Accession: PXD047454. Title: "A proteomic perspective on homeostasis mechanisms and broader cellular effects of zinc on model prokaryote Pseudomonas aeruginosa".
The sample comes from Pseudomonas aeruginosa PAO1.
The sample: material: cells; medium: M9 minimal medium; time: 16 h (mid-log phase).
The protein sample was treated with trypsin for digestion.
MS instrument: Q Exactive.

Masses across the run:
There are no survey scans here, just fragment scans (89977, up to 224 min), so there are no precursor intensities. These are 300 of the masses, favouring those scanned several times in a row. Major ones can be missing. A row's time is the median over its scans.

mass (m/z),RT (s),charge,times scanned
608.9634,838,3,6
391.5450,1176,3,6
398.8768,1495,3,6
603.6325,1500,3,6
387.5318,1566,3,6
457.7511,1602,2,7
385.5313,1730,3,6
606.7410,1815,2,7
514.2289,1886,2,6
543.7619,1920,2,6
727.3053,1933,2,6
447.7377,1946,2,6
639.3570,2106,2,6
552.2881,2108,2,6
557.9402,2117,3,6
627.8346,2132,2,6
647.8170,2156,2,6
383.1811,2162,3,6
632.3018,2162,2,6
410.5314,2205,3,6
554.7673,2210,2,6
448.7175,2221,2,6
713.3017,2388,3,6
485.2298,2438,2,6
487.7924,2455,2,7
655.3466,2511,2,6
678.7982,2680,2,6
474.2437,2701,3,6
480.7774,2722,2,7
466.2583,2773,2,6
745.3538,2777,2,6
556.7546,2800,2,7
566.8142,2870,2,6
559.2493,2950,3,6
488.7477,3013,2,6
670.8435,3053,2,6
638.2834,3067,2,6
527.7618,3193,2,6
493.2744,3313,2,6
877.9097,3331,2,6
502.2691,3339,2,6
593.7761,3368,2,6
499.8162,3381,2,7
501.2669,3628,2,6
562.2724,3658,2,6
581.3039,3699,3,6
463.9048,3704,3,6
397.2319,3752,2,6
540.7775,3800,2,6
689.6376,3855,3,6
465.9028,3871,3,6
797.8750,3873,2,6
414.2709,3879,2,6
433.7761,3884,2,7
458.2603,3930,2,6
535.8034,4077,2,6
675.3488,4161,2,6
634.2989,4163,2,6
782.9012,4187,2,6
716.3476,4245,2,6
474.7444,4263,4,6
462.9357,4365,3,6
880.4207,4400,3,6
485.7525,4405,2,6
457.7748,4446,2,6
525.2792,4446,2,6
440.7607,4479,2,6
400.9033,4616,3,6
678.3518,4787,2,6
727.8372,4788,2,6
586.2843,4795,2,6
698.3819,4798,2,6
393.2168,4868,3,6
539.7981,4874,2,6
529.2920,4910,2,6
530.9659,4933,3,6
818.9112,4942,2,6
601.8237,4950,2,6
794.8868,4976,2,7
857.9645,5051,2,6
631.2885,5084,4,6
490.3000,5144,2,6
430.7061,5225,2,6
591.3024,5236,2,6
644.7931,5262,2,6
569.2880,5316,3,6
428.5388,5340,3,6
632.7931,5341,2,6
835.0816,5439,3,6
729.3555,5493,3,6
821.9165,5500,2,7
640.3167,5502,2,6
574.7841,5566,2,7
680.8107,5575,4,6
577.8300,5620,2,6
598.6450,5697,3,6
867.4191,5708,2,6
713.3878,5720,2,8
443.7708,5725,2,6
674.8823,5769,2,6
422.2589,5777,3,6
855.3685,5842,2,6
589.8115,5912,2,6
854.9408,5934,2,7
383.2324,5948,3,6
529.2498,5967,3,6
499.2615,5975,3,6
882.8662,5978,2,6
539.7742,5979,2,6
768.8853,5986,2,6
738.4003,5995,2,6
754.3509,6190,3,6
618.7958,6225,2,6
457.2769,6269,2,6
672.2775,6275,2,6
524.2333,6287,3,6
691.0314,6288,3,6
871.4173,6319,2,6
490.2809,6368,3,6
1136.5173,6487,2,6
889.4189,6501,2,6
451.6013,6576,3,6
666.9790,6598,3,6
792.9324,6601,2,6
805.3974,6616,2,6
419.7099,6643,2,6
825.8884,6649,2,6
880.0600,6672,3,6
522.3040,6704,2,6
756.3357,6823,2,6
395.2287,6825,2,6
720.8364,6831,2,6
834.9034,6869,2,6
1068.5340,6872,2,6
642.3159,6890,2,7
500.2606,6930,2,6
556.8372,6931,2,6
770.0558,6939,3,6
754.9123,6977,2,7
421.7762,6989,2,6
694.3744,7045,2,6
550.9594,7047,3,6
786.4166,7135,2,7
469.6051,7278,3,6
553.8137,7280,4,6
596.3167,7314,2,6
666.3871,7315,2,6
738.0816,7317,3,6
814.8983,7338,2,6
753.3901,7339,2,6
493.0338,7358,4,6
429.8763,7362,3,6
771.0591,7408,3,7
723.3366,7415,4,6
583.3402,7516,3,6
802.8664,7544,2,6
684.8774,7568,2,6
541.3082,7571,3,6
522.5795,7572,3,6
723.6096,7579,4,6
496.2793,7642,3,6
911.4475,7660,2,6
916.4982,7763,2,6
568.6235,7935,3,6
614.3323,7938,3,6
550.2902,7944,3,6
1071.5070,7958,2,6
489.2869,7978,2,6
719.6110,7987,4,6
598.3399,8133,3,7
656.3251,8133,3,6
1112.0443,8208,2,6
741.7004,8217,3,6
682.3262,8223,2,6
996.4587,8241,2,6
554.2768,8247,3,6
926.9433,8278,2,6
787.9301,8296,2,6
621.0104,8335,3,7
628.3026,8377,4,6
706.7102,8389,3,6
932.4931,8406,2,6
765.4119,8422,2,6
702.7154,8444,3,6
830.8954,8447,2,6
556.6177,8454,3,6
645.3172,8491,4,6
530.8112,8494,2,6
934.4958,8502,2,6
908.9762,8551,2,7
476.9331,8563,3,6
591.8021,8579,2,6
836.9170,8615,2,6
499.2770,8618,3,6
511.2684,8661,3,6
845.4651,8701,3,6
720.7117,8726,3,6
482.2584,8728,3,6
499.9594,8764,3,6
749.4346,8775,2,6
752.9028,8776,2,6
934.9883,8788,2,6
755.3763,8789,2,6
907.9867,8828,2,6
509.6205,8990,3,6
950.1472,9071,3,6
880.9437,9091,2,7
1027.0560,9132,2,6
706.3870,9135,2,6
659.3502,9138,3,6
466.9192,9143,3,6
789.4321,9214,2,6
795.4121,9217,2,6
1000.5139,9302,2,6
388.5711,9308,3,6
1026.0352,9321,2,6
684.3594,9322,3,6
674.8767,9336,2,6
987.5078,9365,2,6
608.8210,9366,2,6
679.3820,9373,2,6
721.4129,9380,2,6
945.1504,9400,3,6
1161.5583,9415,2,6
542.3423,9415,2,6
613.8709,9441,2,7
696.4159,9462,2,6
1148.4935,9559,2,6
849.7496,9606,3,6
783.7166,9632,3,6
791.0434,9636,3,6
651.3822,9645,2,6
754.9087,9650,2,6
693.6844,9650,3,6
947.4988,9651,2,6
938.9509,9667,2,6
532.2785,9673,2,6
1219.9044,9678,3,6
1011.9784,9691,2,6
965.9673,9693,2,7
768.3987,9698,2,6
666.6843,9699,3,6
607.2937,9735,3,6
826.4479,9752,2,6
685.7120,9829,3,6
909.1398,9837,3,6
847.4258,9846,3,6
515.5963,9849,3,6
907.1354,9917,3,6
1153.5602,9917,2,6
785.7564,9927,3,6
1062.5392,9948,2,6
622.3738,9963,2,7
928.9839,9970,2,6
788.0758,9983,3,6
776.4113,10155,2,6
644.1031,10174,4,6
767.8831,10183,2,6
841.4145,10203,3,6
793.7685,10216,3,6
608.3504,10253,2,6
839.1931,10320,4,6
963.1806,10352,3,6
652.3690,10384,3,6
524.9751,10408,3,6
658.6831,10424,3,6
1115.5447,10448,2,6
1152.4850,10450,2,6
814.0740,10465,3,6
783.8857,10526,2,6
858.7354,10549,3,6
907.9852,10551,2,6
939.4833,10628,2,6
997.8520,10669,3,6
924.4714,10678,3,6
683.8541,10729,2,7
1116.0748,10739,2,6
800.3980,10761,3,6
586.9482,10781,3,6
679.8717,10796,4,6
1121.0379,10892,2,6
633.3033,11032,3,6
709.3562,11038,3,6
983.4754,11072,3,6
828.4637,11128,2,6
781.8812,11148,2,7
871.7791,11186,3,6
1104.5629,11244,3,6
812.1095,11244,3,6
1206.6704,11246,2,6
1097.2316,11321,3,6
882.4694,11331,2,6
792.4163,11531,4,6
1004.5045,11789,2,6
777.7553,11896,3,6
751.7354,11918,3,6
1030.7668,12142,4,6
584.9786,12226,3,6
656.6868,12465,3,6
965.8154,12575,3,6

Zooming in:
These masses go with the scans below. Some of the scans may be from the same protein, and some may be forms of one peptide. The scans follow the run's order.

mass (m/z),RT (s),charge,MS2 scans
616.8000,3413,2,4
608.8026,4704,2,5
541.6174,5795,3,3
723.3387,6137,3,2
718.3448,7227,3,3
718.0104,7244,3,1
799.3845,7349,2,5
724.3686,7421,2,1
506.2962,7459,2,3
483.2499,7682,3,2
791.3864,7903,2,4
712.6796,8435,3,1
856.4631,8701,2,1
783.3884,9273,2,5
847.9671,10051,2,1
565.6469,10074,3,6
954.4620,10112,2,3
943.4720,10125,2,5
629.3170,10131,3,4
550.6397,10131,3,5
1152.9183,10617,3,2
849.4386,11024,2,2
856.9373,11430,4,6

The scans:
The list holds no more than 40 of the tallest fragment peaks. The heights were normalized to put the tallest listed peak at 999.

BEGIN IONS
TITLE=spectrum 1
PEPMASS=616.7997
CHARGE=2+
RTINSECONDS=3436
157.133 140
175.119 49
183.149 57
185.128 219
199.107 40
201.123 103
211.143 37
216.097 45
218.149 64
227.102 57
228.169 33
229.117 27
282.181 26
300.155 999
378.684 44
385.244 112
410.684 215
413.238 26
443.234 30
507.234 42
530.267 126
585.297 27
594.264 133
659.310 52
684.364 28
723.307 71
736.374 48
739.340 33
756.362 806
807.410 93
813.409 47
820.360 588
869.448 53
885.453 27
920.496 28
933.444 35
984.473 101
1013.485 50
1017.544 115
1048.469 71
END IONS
Possible peptides: {"LADLPESGQM(+15.99)R": "confident"}
Protein: DNA-directed RNA polymerase subunit beta (rpoB, Q51561)
Explained peaks: {"a(2)": 157.133, "y(1)": 175.119, "internal LP-CO": 183.149, "b(2)": 185.128, "internal PE-CO": 199.107, "internal DL-CO": 201.123, "internal LP": 211.143, "internal PE": 227.102, "internal DL": 229.117, "b(3)": 300.155, "y(7)-CH4SO++": 378.684, "a(4)": 385.244, "y(7)++": 410.684, "b(4)": 413.238, "y(4)-CH4SO": 443.234, "y(4)": 507.234, "y(5)-CH4SO": 530.267, "y(5)": 594.264, "y(6)-CH4SO": 659.310, "y(6)": 723.307, "y(7)-CH4SO": 756.362, "y(7)": 820.360, "y(8)-CH4SO": 869.448, "y(8)": 933.444, "y(9)-CH4SO": 984.473, "y(9)": 1048.469}
Likely co-fragmented peptide: SQPLAAYQAQR (2+), giving b(2) 216.097, y(6) 736.374, y(7) 807.410, y(8) 920.496, y(9) 1017.544

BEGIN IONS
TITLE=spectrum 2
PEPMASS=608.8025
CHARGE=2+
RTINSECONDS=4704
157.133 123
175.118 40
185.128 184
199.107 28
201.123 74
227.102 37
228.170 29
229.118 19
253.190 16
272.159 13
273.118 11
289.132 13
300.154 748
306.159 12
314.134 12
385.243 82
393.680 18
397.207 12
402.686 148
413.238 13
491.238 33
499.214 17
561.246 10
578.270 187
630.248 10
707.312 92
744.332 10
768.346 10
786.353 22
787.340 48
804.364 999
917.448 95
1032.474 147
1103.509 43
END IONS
Compared with scan 1, the neutral mass is about 15.99 Da lighter. The peaks in common include that scan's b(2), b(3), b(4) and y(1). Shifted by that mass, divided by the ion's charge: scan 1's y(4) to 491.238, y(5) to 578.270, y(6) to 707.312, y(7) to 804.364, y(7)++ to 402.686.
Possible peptides: {"LADLPESGQMR": "confident"}
Protein: DNA-directed RNA polymerase subunit beta (rpoB, Q51561)
Explained peaks: {"a(2)": 157.133, "y(1)": 175.118, "b(2)": 185.128, "internal PE-CO": 199.107, "internal DL-CO": 201.123, "internal PE": 227.102, "internal DL": 229.118, "a(3)": 272.159, "internal SGQ": 273.118, "y(2)-NH3": 289.132, "b(3)": 300.154, "y(2)": 306.159, "internal PES": 314.134, "a(4)": 385.243, "y(7)-H2O++": 393.680, "internal ADLP": 397.207, "y(7)++": 402.686, "b(4)": 413.238, "y(4)": 491.238, "internal PESGQ": 499.214, "y(5)-NH3": 561.246, "y(5)": 578.270, "y(6)": 707.312, "y(7)-H2O": 786.353, "y(7)-NH3": 787.340, "y(7)": 804.364, "y(8)": 917.448, "y(9)": 1032.474, "y(10)": 1103.509}

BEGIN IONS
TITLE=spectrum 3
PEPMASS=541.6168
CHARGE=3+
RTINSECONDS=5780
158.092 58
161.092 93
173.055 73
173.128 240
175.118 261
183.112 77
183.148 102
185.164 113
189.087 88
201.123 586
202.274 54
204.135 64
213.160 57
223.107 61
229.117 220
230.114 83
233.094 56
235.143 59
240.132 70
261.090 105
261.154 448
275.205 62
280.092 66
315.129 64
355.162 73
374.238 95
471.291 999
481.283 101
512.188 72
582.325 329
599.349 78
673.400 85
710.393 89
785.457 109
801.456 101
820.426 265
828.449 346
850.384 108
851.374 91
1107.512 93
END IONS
Possible peptides: {"STGSYSLVTQQPLGGK": "fairly confident"}
Protein: DNA-directed RNA polymerase subunit beta (rpoB, Q51561)
Explained peaks: {"a(2)": 161.092, "internal SL-CO": 173.128, "internal SL-H2O": 183.112, "internal LV-CO": 185.164, "b(2)": 189.087, "internal SL": 201.123, "y(2)": 204.135, "internal LV": 213.160, "internal TQ": 230.114, "y(3)": 261.154, "b(4)-H2O": 315.129, "y(4)": 374.238, "y(5)": 471.291, "y(6)-NH3": 582.325, "y(6)": 599.349, "y(8)": 828.449}

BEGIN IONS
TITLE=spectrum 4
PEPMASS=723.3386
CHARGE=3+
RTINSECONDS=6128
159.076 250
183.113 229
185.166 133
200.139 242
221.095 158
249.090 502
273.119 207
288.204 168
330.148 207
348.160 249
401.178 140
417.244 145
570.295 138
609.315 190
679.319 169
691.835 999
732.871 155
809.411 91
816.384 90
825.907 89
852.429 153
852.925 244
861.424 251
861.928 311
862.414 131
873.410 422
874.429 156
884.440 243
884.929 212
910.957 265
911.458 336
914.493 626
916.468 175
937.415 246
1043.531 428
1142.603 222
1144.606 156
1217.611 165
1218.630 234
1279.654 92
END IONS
Possible peptides: {"TGNQFERPTTVGYM(+15.99)YM(+15.99)LK": "fairly confident"}
Protein: DNA-directed RNA polymerase subunit beta (rpoB, Q51561)
Explained peaks: {"b(2)": 159.076, "b(3)": 273.119, "b(4)": 401.178, "y(4)": 570.295, "y(7)": 937.415}

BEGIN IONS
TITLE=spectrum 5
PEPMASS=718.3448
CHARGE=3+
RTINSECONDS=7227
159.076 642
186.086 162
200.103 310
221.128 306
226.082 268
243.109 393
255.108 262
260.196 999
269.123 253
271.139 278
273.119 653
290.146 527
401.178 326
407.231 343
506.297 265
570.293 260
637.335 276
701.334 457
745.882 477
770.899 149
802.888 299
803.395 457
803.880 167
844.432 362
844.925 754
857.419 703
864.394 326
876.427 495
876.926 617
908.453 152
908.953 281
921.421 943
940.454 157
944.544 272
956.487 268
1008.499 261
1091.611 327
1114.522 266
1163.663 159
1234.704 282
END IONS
Possible peptides: {"TGNQFERPTTVGYMYM(+15.99)LK via the M+1 peak": "confident"}
Protein: DNA-directed RNA polymerase subunit beta (rpoB, Q51561)
Explained peaks: {"b(2)": 159.076, "internal NQ": 243.109, "b(3)-H2O": 255.108, "y(2)": 260.196, "b(3)": 273.119, "b(4)": 401.178, "y(3)": 407.231, "y(4)-CH4SO": 506.297, "y(4)": 570.293, "y(5)-CH4SO": 637.335, "y(5)": 701.334, "y(13)++": 802.888, "y(13)++ iso1": 803.395, "y(14)-CH4SO++": 844.432, "y(7)-CH4SO": 857.419, "y(6)": 864.394, "y(14)++": 876.427, "y(14)++ iso1": 876.926, "y(15)-CH4SO++": 908.453, "y(15)-CH4SO++ iso1": 908.953, "y(7)": 921.421, "y(15)++": 940.454, "y(8)-CH4SO": 956.487, "b(10)-H2O": 1114.522}

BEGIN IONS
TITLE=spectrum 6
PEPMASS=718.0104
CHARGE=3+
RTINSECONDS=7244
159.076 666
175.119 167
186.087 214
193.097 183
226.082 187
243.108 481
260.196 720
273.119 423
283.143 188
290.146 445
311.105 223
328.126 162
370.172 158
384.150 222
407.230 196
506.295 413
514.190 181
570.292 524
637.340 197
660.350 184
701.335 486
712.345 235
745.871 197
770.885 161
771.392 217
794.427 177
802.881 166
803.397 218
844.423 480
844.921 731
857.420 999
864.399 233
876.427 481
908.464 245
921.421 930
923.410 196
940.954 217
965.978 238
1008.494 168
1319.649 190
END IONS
Relative to scan 4, the neutral mass is about 15.98 Da lighter. The peaks in common include scan 4's b(2), b(3) and y(4). Moved by the same mass: scan 4's y(7) to 921.421.
Possible peptides: {"TGNQFERPTTVGYMYM(+15.99)LK": "confident"}
Protein: DNA-directed RNA polymerase subunit beta (rpoB, Q51561)
Explained peaks: {"b(2)": 159.076, "internal NQ": 243.108, "y(2)": 260.196, "b(3)": 273.119, "internal YM(+15.99)": 311.105, "b(4)-NH3": 384.150, "y(3)": 407.230, "y(4)-CH4SO": 506.295, "y(4)": 570.292, "y(5)-CH4SO": 637.340, "y(5)": 701.335, "y(14)-CH4SO++": 844.423, "y(14)-CH4SO++ iso1": 844.921, "y(7)-CH4SO": 857.420, "y(6)": 864.399, "y(14)++": 876.427, "y(7)": 921.421}

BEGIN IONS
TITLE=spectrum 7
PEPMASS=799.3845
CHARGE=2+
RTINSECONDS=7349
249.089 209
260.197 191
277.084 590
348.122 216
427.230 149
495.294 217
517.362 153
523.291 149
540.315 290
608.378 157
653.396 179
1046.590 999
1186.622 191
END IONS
Possible peptides: {"M(+15.99)EAGM(+15.99)PESFNVLIK": "fairly confident"}
Protein: DNA-directed RNA polymerase subunit beta (rpoB, Q51561)
Explained peaks: {"a(2)": 249.089, "y(2)": 260.197, "b(2)": 277.084, "b(3)": 348.122, "y(9)": 1046.590}

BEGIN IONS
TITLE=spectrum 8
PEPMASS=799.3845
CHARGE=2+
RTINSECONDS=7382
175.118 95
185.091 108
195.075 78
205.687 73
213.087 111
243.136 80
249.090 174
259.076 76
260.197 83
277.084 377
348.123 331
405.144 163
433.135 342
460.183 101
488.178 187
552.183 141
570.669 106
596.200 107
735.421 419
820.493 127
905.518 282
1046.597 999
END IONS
The same precursor as scan 7. The peaks in common include that scan's b(2), b(3), y(2) and y(9).
Possible peptides: {"M(+15.99)EAGM(+15.99)PESFNVLIK": "fairly confident"}
Protein: DNA-directed RNA polymerase subunit beta (rpoB, Q51561)
Explained peaks: {"b(2)-CH4SO": 213.087, "a(2)": 249.090, "b(2)-H2O": 259.076, "y(2)": 260.197, "b(2)": 277.084, "b(3)": 348.123, "b(4)": 405.144, "b(5)-CH4SO": 488.178, "b(5)": 552.183, "y(7)": 820.493, "y(9)": 1046.597}

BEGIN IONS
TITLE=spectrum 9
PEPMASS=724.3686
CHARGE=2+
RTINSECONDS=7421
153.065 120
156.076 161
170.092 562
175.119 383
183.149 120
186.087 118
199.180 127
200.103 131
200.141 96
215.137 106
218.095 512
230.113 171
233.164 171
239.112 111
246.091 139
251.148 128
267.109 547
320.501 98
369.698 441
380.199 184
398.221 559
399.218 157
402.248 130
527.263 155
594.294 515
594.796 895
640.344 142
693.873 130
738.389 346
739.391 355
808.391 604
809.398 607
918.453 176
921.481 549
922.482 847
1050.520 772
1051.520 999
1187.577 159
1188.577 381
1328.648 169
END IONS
Possible peptides: {"FLHEIYNEIGGR": "confident"}
Protein: DNA-directed RNA polymerase subunit beta (rpoB, Q51561)
Explained peaks: {"y(1)": 175.119, "a(2)": 233.164, "b(3)": 398.221, "y(4)": 402.248, "b(4)": 527.263, "y(10)++": 594.294, "b(5)": 640.344, "y(7)": 808.391, "y(7) iso1": 809.398, "y(8)": 921.481, "y(9)": 1050.520, "y(9) iso1": 1051.520, "y(10)": 1187.577}

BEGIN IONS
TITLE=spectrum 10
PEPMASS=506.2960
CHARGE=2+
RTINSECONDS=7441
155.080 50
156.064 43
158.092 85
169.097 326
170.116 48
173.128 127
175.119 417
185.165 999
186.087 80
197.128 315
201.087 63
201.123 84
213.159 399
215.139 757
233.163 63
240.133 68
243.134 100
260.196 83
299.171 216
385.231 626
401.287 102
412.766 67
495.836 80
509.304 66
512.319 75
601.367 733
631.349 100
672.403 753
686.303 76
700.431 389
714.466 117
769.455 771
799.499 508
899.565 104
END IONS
Possible peptides: {"ELPAAELLR": "confident"}
Protein: Nitronate monooxygenase (nmoA, Q9HWH9)
Explained peaks: {"y(1)-NH3": 158.092, "internal PA": 169.097, "y(1)": 175.119, "internal AE": 201.087, "a(2)": 215.139, "internal PAA": 240.133, "b(2)": 243.134, "y(7)++": 385.231, "y(3)": 401.287, "y(4)-H2O": 512.319, "y(5)": 601.367, "y(6)": 672.403, "y(7)": 769.455}

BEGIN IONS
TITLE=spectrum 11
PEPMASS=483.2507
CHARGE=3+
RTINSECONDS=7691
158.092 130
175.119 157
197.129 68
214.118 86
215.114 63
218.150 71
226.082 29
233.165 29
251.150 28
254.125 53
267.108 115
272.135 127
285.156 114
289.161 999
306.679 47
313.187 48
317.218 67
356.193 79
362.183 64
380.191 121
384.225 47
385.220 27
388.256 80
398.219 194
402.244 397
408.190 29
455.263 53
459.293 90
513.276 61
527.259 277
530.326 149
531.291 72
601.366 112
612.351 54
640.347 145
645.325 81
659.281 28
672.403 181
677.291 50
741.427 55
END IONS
The same neutral mass as scan 9, at another charge, but 4 min later. Shared peaks include that scan's b(3), b(4), b(5), y(1) and y(4).
Possible peptides: {"FLHEIYNEIGGR": "confident"}
Protein: DNA-directed RNA polymerase subunit beta (rpoB, Q51561)
Explained peaks: {"y(1)-NH3": 158.092, "y(1)": 175.119, "y(2)-NH3": 215.114, "a(2)": 233.165, "internal LH": 251.150, "internal HE": 267.108, "y(3)-NH3": 272.135, "y(3)": 289.161, "internal LHE-H2O": 362.183, "internal LHE": 380.191, "y(4)-NH3": 385.220, "b(3)": 398.219, "y(4)": 402.244, "y(5)-H2O": 513.276, "b(4)": 527.259, "y(5)": 531.291, "a(5)": 612.351, "b(5)": 640.347, "y(6)": 645.325}

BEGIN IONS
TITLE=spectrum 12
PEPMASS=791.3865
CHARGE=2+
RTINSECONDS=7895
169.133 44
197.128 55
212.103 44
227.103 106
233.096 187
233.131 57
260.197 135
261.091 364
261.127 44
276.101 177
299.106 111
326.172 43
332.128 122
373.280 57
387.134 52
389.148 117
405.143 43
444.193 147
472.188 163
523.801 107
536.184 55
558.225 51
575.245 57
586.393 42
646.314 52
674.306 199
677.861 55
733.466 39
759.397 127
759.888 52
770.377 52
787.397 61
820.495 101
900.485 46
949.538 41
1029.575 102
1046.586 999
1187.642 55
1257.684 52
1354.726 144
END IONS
Against scan 7, the neutral mass is about 16.00 Da lighter. Shared peaks include that scan's y(2) and y(9). Moved by the same mass: scan 7's b(2) to 261.091, b(3) to 332.128.
Possible peptides: {"MEAGM(+15.99)PESFNVLIK": "confident"}
Protein: DNA-directed RNA polymerase subunit beta (rpoB, Q51561)
Explained peaks: {"internal PE": 227.103, "a(2)": 233.096, "y(2)": 260.197, "b(2)": 261.091, "internal AGM(+15.99)": 276.101, "b(3)": 332.128, "y(3)": 373.280, "b(4)": 389.148, "internal EAGM(+15.99)": 405.143, "b(5)-CH4SO": 472.188, "y(9)++": 523.801, "b(5)": 536.184, "internal PESFN": 575.245, "y(5)": 586.393, "y(6)": 733.466, "y(7)": 820.495, "y(8)": 949.538, "y(9)-NH3": 1029.575, "y(9)": 1046.586, "y(12)-CH4SO": 1257.684}

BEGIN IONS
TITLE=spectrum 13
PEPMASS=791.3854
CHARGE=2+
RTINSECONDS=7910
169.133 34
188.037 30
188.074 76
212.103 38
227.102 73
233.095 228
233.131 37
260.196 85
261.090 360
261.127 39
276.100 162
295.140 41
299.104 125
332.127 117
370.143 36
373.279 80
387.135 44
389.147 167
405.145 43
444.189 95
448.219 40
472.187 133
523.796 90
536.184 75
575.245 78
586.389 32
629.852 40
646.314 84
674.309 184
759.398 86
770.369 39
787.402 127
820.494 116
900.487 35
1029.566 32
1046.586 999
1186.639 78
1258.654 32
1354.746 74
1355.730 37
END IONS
Same precursor as scan 12 and at about the same time. The peaks in common include that scan's b(4), b(5), y(2), y(3), y(5), y(7), y(9) and y(9)++.
Possible peptides: {"MEAGM(+15.99)PESFNVLIK": "confident"}
Protein: DNA-directed RNA polymerase subunit beta (rpoB, Q51561)
Explained peaks: {"internal PE": 227.102, "a(2)": 233.095, "y(2)": 260.196, "b(2)": 261.090, "internal AGM(+15.99)": 276.100, "b(3)": 332.127, "y(3)": 373.279, "b(4)": 389.147, "internal EAGM(+15.99)": 405.145, "internal SFNV": 448.219, "b(5)-CH4SO": 472.187, "y(9)++": 523.796, "b(5)": 536.184, "internal PESFN": 575.245, "y(5)": 586.389, "internal PESFNV": 674.309, "y(7)": 820.494, "y(9)-NH3": 1029.566, "y(9)": 1046.586, "y(11)-CH4SO": 1186.639}

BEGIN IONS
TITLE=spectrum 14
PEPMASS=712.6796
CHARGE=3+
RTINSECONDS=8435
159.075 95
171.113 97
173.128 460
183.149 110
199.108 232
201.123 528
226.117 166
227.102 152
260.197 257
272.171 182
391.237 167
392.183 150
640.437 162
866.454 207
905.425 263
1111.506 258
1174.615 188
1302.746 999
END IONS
Against scan 6, the neutral mass is about 15.99 Da lighter. Recurring here: scan 6's b(2) and y(2). Moved by the same mass: that scan's y(3) to 391.237, y(7) to 905.425.
Possible peptides: {"TGNQFERPTTVGYMYMLK": "tentative"}
Protein: DNA-directed RNA polymerase subunit beta (rpoB, Q51561), if the peptide is right
Explained peaks: {"b(2)": 159.075, "y(2)": 260.197, "y(3)": 391.237, "y(7)": 905.425}

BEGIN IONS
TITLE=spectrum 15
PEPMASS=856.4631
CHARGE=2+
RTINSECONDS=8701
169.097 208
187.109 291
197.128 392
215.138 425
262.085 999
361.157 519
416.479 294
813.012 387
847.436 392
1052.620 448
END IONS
Possible peptides: {"M(+15.99)NVGQILETHLGLAAK via the M+1 peak": "tentative"}
Protein: DNA-directed RNA polymerase subunit beta (rpoB, Q51561), if the peptide is right
Explained peaks: {"b(2)": 262.085, "b(3)": 361.157, "p-NH3++": 847.436, "y(10)": 1052.620}

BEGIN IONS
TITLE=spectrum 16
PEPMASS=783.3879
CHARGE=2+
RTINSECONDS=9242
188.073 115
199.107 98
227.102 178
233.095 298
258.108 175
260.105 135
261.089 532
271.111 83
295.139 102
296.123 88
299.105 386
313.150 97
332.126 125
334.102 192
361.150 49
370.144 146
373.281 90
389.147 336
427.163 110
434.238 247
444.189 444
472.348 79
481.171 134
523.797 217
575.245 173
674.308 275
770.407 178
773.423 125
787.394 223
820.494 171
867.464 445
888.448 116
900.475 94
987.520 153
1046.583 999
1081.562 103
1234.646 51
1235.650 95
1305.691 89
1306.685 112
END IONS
Compared with scan 13, the neutral mass is about 16.00 Da lighter. The peaks in common include scan 13's b(2), b(3), b(4), y(3), y(7), y(9) and y(9)++.
Possible peptides: {"MEAGMPESFNVLIK": "confident"}
Protein: DNA-directed RNA polymerase subunit beta (rpoB, Q51561)
Explained peaks: {"a(2)": 233.095, "internal EAG": 258.108, "internal AGM": 260.105, "b(2)": 261.089, "b(3)": 332.126, "a(4)": 361.150, "y(3)": 373.281, "b(4)": 389.147, "y(4)": 472.348, "y(9)++": 523.797, "internal PESFN": 575.245, "internal PESFNV": 674.308, "y(7)": 820.494, "y(9)": 1046.583, "y(11)": 1234.646, "y(12)": 1305.691, "y(12) iso1": 1306.685}

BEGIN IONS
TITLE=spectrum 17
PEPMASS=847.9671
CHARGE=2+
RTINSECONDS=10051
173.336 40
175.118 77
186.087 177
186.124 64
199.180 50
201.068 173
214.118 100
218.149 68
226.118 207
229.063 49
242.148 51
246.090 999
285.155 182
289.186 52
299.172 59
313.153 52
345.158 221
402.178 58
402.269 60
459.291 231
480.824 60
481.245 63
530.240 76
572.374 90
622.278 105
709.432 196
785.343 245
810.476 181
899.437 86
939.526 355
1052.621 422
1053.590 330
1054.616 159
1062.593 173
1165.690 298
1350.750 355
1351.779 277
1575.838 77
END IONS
Possible peptides: {"MNVGQILETHLGLAAK": "confident"}
Protein: DNA-directed RNA polymerase subunit beta (rpoB, Q51561)
Explained peaks: {"internal GQ": 186.087, "internal NV-CO": 186.124, "internal NV": 214.118, "y(2)": 218.149, "b(2)-NH3": 229.063, "internal QI": 242.148, "b(2)": 246.090, "internal VGQ": 285.155, "y(3)": 289.186, "internal GQI": 299.172, "b(3)": 345.158, "b(4)": 402.178, "y(4)": 402.269, "y(5)": 459.291, "b(5)": 530.240, "y(6)": 572.374, "y(7)": 709.432, "y(8)": 810.476, "y(9)": 939.526, "y(10)": 1052.621, "y(11)": 1165.690}

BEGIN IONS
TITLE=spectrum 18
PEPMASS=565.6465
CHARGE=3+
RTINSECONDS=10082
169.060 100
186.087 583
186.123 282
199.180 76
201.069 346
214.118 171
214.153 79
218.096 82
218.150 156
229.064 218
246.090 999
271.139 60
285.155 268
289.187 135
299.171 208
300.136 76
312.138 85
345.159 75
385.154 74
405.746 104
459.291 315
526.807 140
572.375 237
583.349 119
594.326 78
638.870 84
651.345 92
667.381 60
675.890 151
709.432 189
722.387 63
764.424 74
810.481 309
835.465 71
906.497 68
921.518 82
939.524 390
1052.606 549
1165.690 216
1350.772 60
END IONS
The same neutral mass as scan 17, in a different charge state. Shared peaks include that scan's y(3), y(5), y(6), y(7), y(8), y(9), y(10) and y(11).
Possible peptides: {"MNVGQILETHLGLAAK": "confident"}
Protein: DNA-directed RNA polymerase subunit beta (rpoB, Q51561)
Explained peaks: {"internal GQ": 186.087, "internal NV-CO": 186.123, "internal NV": 214.118, "a(2)": 218.096, "y(2)": 218.150, "b(2)-NH3": 229.064, "b(2)": 246.090, "internal NVG": 271.139, "internal VGQ": 285.155, "y(3)": 289.187, "internal GQI": 299.171, "b(3)": 345.159, "b(4)-NH3": 385.154, "y(8)++": 405.746, "y(5)": 459.291, "y(10)++": 526.807, "y(6)": 572.375, "y(11)++": 583.349, "y(12)-NH3++": 638.870, "y(13)-NH3++": 667.381, "y(13)++": 675.890, "y(7)": 709.432, "y(8)": 810.481, "y(9)-H2O": 921.518, "y(9)": 939.524, "y(10)": 1052.606, "y(11)": 1165.690, "y(13)": 1350.772}

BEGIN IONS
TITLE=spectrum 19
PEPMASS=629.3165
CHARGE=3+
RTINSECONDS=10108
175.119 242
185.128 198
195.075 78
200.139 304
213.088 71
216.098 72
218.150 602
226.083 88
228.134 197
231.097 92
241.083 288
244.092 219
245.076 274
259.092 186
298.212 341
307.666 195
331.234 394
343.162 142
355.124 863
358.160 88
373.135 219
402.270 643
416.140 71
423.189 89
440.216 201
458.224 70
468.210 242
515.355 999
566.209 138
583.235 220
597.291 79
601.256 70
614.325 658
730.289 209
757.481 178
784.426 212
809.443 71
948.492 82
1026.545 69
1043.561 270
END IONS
Possible peptides: {"EENLDELGDNEILALAK": "confident"}
Protein: DNA-directed RNA polymerase subunit beta (rpoB, Q51561)
Explained peaks: {"internal LA": 185.128, "y(2)-H2O": 200.139, "internal EN-CO": 216.098, "y(2)": 218.150, "internal EN-H2O": 226.083, "internal NL": 228.134, "a(2)": 231.097, "b(2)-H2O": 241.083, "internal EN": 244.092, "internal DE": 245.076, "b(2)": 259.092, "internal ILA": 298.212, "y(3)": 331.234, "internal NLD": 343.162, "b(3)-H2O": 355.124, "internal LDE": 358.160, "b(3)": 373.135, "y(4)": 402.270, "internal GDNE": 416.140, "b(4)-H2O": 468.210, "y(5)": 515.355, "b(5)-H2O": 583.235, "b(6)": 730.289, "y(7)": 757.481, "y(10)-NH3": 1026.545}

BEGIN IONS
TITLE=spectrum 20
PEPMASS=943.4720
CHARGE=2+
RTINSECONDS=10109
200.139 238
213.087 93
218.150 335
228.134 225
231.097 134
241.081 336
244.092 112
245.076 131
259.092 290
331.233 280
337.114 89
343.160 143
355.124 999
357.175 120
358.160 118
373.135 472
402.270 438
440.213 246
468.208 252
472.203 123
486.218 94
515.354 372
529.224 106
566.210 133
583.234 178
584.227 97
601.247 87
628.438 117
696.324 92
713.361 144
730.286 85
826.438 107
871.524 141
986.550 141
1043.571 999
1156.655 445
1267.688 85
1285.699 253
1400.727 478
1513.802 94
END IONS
Same neutral mass as scan 19, in a different charge state and at about the same time. The peaks in common include scan 19's b(2), b(3), b(6), y(2), y(3), y(4) and y(5).
Possible peptides: {"EENLDELGDNEILALAK": "confident"}
Protein: DNA-directed RNA polymerase subunit beta (rpoB, Q51561)
Explained peaks: {"y(2)-H2O": 200.139, "y(2)": 218.150, "internal NL": 228.134, "a(2)": 231.097, "b(2)-H2O": 241.081, "internal EN": 244.092, "internal DE": 245.076, "b(2)": 259.092, "y(3)": 331.233, "internal NLD": 343.160, "b(3)-H2O": 355.124, "internal ENL": 357.175, "internal LDE": 358.160, "b(3)": 373.135, "y(4)": 402.270, "b(4)-H2O": 468.208, "internal ENLD": 472.203, "b(4)": 486.218, "y(5)": 515.354, "b(5)-H2O": 583.234, "b(5)": 601.247, "y(6)": 628.438, "b(6)": 730.286, "y(8)": 871.524, "y(9)": 986.550, "y(10)": 1043.571, "y(11)": 1156.655, "y(12)-H2O": 1267.688, "y(12)": 1285.699, "y(13)": 1400.727, "y(14)": 1513.802}

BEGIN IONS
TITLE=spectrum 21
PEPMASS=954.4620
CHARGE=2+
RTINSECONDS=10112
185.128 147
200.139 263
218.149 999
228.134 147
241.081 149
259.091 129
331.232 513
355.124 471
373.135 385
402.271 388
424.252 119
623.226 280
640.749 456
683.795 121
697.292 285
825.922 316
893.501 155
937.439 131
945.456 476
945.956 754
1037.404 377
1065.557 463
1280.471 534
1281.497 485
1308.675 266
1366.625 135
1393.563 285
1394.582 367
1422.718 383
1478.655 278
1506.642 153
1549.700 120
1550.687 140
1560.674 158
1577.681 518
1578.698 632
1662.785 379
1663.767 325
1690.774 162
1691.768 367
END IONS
Against scan 20, this peptide measures about 21.98 Da heavier. Shared peaks include that scan's b(2), b(3), y(2), y(3) and y(4). Shifted by that mass: scan 20's b(5) to 623.226, y(13) to 1422.718.
Possible peptides: {"EENLDELGDNEILALAK, carrying a sodium ion in place of a proton (+21.982 Da) at an undetermined site": "fairly confident"}
Protein: DNA-directed RNA polymerase subunit beta (rpoB, Q51561)
Explained peaks: {"internal LA": 185.128, "y(2)-H2O": 200.139, "y(2)": 218.149, "internal NL": 228.134, "b(2)-H2O": 241.081, "b(2)": 259.091, "y(3)": 331.232, "b(3)-H2O": 355.124, "b(3)": 373.135, "y(4)": 402.271, "b(5)": 623.226, "p-H2O++": 945.456, "p-NH3++": 945.956, "b(9)": 1037.404, "b(11)": 1280.471, "b(12)": 1393.563, "y(13)": 1422.718, "a(13)": 1478.655, "b(13)": 1506.642, "a(14)": 1549.700, "b(14)-NH3": 1560.674, "b(14)": 1577.681, "a(15)": 1662.785, "b(15)": 1690.774}

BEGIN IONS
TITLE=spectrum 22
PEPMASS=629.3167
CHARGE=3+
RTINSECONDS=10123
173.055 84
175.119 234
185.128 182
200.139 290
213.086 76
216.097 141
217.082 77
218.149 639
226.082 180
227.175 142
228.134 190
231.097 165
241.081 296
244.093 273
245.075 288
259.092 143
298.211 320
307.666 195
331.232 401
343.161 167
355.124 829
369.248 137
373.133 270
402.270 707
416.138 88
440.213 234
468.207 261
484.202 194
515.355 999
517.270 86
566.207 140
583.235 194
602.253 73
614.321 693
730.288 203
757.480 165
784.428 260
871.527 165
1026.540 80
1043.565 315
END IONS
Same precursor as scan 19 and at about the same time. Recurring here: scan 19's b(2), b(3), b(6), y(2), y(3), y(4), y(5) and y(7).
Possible peptides: {"EENLDELGDNEILALAK": "confident"}
Protein: DNA-directed RNA polymerase subunit beta (rpoB, Q51561)
Explained peaks: {"internal GD": 173.055, "internal LA": 185.128, "y(2)-H2O": 200.139, "internal EN-CO": 216.097, "internal DE-CO": 217.082, "y(2)": 218.149, "internal EN-H2O": 226.082, "internal IL": 227.175, "internal NL": 228.134, "a(2)": 231.097, "b(2)-H2O": 241.081, "internal EN": 244.093, "internal DE": 245.075, "b(2)": 259.092, "internal ILA": 298.211, "y(3)": 331.232, "internal NLD": 343.161, "b(3)-H2O": 355.124, "internal LALA": 369.248, "b(3)": 373.133, "y(4)": 402.270, "internal GDNE": 416.138, "b(4)-H2O": 468.207, "y(5)": 515.355, "b(5)-H2O": 583.235, "b(6)": 730.288, "y(7)": 757.480, "y(8)": 871.527, "y(10)-NH3": 1026.540, "y(10)": 1043.565}

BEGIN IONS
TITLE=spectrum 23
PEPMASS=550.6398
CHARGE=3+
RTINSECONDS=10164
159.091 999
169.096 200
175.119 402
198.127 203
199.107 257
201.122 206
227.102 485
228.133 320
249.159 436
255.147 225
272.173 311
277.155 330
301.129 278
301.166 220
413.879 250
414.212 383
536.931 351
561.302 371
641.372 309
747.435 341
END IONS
Possible peptides: unknown

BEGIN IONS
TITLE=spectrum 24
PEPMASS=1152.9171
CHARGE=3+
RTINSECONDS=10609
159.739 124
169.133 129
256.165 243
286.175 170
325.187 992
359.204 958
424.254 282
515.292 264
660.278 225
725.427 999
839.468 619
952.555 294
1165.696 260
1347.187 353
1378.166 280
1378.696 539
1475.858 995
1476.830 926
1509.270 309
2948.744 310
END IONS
Possible peptides: {"GVVSVIM(+15.99)PVEDM(+15.99)PHDANGTPVDIVLNPLGVPSR": "fairly confident"}
Protein: DNA-directed RNA polymerase subunit beta (rpoB, Q51561)
Explained peaks: {"b(3)": 256.165, "internal VVS": 286.175, "b(4)-H2O": 325.187, "y(3)": 359.204, "b(5)-H2O": 424.254, "y(5)": 515.292, "y(7)": 725.427, "y(8)": 839.468, "y(9)": 952.555, "y(14)": 1475.858}

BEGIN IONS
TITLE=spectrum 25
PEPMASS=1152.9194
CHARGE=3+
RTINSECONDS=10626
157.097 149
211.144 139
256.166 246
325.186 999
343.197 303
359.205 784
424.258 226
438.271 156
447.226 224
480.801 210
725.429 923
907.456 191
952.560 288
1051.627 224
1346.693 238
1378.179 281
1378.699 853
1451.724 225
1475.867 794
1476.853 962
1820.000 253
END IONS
Same precursor as scan 24 and at about the same time. Shared peaks include scan 24's b(3), y(3), y(7), y(9) and y(14).
Possible peptides: {"GVVSVIM(+15.99)PVEDM(+15.99)PHDANGTPVDIVLNPLGVPSR": "fairly confident"}
Protein: DNA-directed RNA polymerase subunit beta (rpoB, Q51561)
Explained peaks: {"b(2)": 157.097, "internal PL": 211.144, "b(3)": 256.166, "b(4)-H2O": 325.186, "b(4)": 343.197, "y(3)": 359.205, "b(5)-H2O": 424.258, "internal LNPL": 438.271, "internal SVIM(+15.99)": 447.226, "y(7)": 725.429, "y(9)": 952.560, "y(10)": 1051.627, "y(26)++": 1378.179, "y(27)++": 1451.724, "y(14)": 1475.867}

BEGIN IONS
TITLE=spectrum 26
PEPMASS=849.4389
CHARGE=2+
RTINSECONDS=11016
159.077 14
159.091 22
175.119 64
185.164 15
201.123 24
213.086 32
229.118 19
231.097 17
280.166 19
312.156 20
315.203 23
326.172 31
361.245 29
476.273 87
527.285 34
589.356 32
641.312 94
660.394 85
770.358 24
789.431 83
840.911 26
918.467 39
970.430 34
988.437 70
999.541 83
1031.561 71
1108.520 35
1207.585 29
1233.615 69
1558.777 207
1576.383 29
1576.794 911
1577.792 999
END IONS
Possible peptides: no peptide assigned

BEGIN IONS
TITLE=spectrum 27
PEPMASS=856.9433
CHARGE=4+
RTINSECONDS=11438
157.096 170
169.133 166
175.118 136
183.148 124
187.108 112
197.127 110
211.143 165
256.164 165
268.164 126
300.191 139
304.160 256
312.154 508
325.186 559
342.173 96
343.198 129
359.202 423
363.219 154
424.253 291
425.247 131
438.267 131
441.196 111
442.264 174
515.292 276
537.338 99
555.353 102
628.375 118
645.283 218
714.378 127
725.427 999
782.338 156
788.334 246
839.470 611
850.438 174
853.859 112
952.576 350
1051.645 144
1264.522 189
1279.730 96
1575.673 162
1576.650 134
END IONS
Against scan 24, this peptide measures about 31.99 Da lighter. The peaks in common include scan 24's b(3), y(3), y(5), y(7) and y(8).
Possible peptides: {"GVVSVIMPVEDMPHDANGTPVDIVLNPLGVPSR": "fairly confident"}
Protein: DNA-directed RNA polymerase subunit beta (rpoB, Q51561)
Explained peaks: {"b(2)": 157.096, "internal PV-CO": 169.133, "y(1)": 175.118, "internal PL-CO": 183.148, "internal VS": 187.108, "internal PV": 197.127, "internal PL": 211.143, "b(3)": 256.164, "internal PLG": 268.164, "internal SVI": 300.191, "internal PVD": 312.154, "b(4)-H2O": 325.186, "y(3)-NH3": 342.173, "b(4)": 343.198, "y(3)": 359.202, "y(7)++": 363.219, "b(5)-H2O": 424.253, "internal LNPL": 438.267, "internal PVED": 441.196, "b(5)": 442.264, "y(5)": 515.292, "b(6)-H2O": 537.338, "b(6)": 555.353, "y(6)": 628.375, "y(7)": 725.427, "y(8)": 839.470, "y(12)": 1279.730}

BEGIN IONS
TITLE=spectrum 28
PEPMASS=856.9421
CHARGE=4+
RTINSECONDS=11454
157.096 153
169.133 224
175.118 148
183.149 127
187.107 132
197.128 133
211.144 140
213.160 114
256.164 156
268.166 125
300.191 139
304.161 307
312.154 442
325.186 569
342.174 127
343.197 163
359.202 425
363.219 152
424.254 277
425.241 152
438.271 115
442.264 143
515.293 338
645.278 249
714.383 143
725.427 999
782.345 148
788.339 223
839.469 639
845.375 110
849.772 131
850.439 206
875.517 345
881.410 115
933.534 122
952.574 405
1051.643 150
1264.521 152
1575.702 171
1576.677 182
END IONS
Same precursor as scan 27 and at about the same time. Recurring here: that scan's b(4), b(5), y(1), y(3), y(5), y(7), y(7)++ and y(8).
Possible peptides: {"GVVSVIMPVEDMPHDANGTPVDIVLNPLGVPSR": "fairly confident"}
Protein: DNA-directed RNA polymerase subunit beta (rpoB, Q51561)
Explained peaks: {"b(2)": 157.096, "internal PV-CO": 169.133, "y(1)": 175.118, "internal PL-CO": 183.149, "internal VS": 187.107, "internal PV": 197.128, "internal PL": 211.144, "internal VI": 213.160, "b(3)": 256.164, "internal PLG": 268.166, "internal SVI": 300.191, "internal PVD": 312.154, "b(4)-H2O": 325.186, "y(3)-NH3": 342.174, "b(4)": 343.197, "y(3)": 359.202, "y(7)++": 363.219, "b(5)-H2O": 424.254, "internal PVDI": 425.241, "internal LNPL": 438.271, "b(5)": 442.264, "y(5)": 515.293, "y(7)": 725.427, "y(8)": 839.469}

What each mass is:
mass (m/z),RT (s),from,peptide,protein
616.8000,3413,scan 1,LADLPESGQM(+15.99)R,rpoB
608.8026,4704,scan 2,LADLPESGQMR,rpoB
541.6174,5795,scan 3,STGSYSLVTQQPLGGK,rpoB
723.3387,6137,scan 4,TGNQFERPTTVGYM(+15.99)YM(+15.99)LK,rpoB
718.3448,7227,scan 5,TGNQFERPTTVGYMYM(+15.99)LK via the M+1 peak,rpoB
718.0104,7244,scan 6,TGNQFERPTTVGYMYM(+15.99)LK,rpoB
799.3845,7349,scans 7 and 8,M(+15.99)EAGM(+15.99)PESFNVLIK,rpoB
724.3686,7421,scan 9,FLHEIYNEIGGR,rpoB
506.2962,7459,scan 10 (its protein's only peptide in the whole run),ELPAAELLR,nmoA (rests on one peptide)
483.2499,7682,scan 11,FLHEIYNEIGGR,rpoB
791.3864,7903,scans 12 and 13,MEAGM(+15.99)PESFNVLIK,rpoB
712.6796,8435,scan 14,TGNQFERPTTVGYMYMLK (uncertain),"rpoB, if the peptide is right"
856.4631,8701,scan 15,M(+15.99)NVGQILETHLGLAAK via the M+1 peak (uncertain),"rpoB, if the peptide is right"
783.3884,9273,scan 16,MEAGMPESFNVLIK,rpoB
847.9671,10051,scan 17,MNVGQILETHLGLAAK,rpoB
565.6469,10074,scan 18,MNVGQILETHLGLAAK,rpoB
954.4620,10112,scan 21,"EENLDELGDNEILALAK plus a sodium ion in place of a proton (+21.982 Da), site not determined",rpoB
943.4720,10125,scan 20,EENLDELGDNEILALAK,rpoB
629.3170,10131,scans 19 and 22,EENLDELGDNEILALAK,rpoB
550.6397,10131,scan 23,unknown,-
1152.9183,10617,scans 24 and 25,GVVSVIM(+15.99)PVEDM(+15.99)PHDANGTPVDIVLNPLGVPSR,rpoB
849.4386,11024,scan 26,unknown,-
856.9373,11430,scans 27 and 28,GVVSVIMPVEDMPHDANGTPVDIVLNPLGVPSR,rpoB

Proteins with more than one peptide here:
- Scans 1, 2, 3, 4, 5, 6, 7, 8, 9, 11, 12, 13, 16, 17, 18, 19, 20, 21, 22, 24, 25, 27 and 28: 8 peptides of DNA-directed RNA polymerase subunit beta (rpoB, Q51561). These scans cover residues 1091-1139, 1161-1189, 1216-1226, 1232-1249, 1262-1277 and 1330-1343 of its 1357 residues. Scans 14 and 15 may belong here too.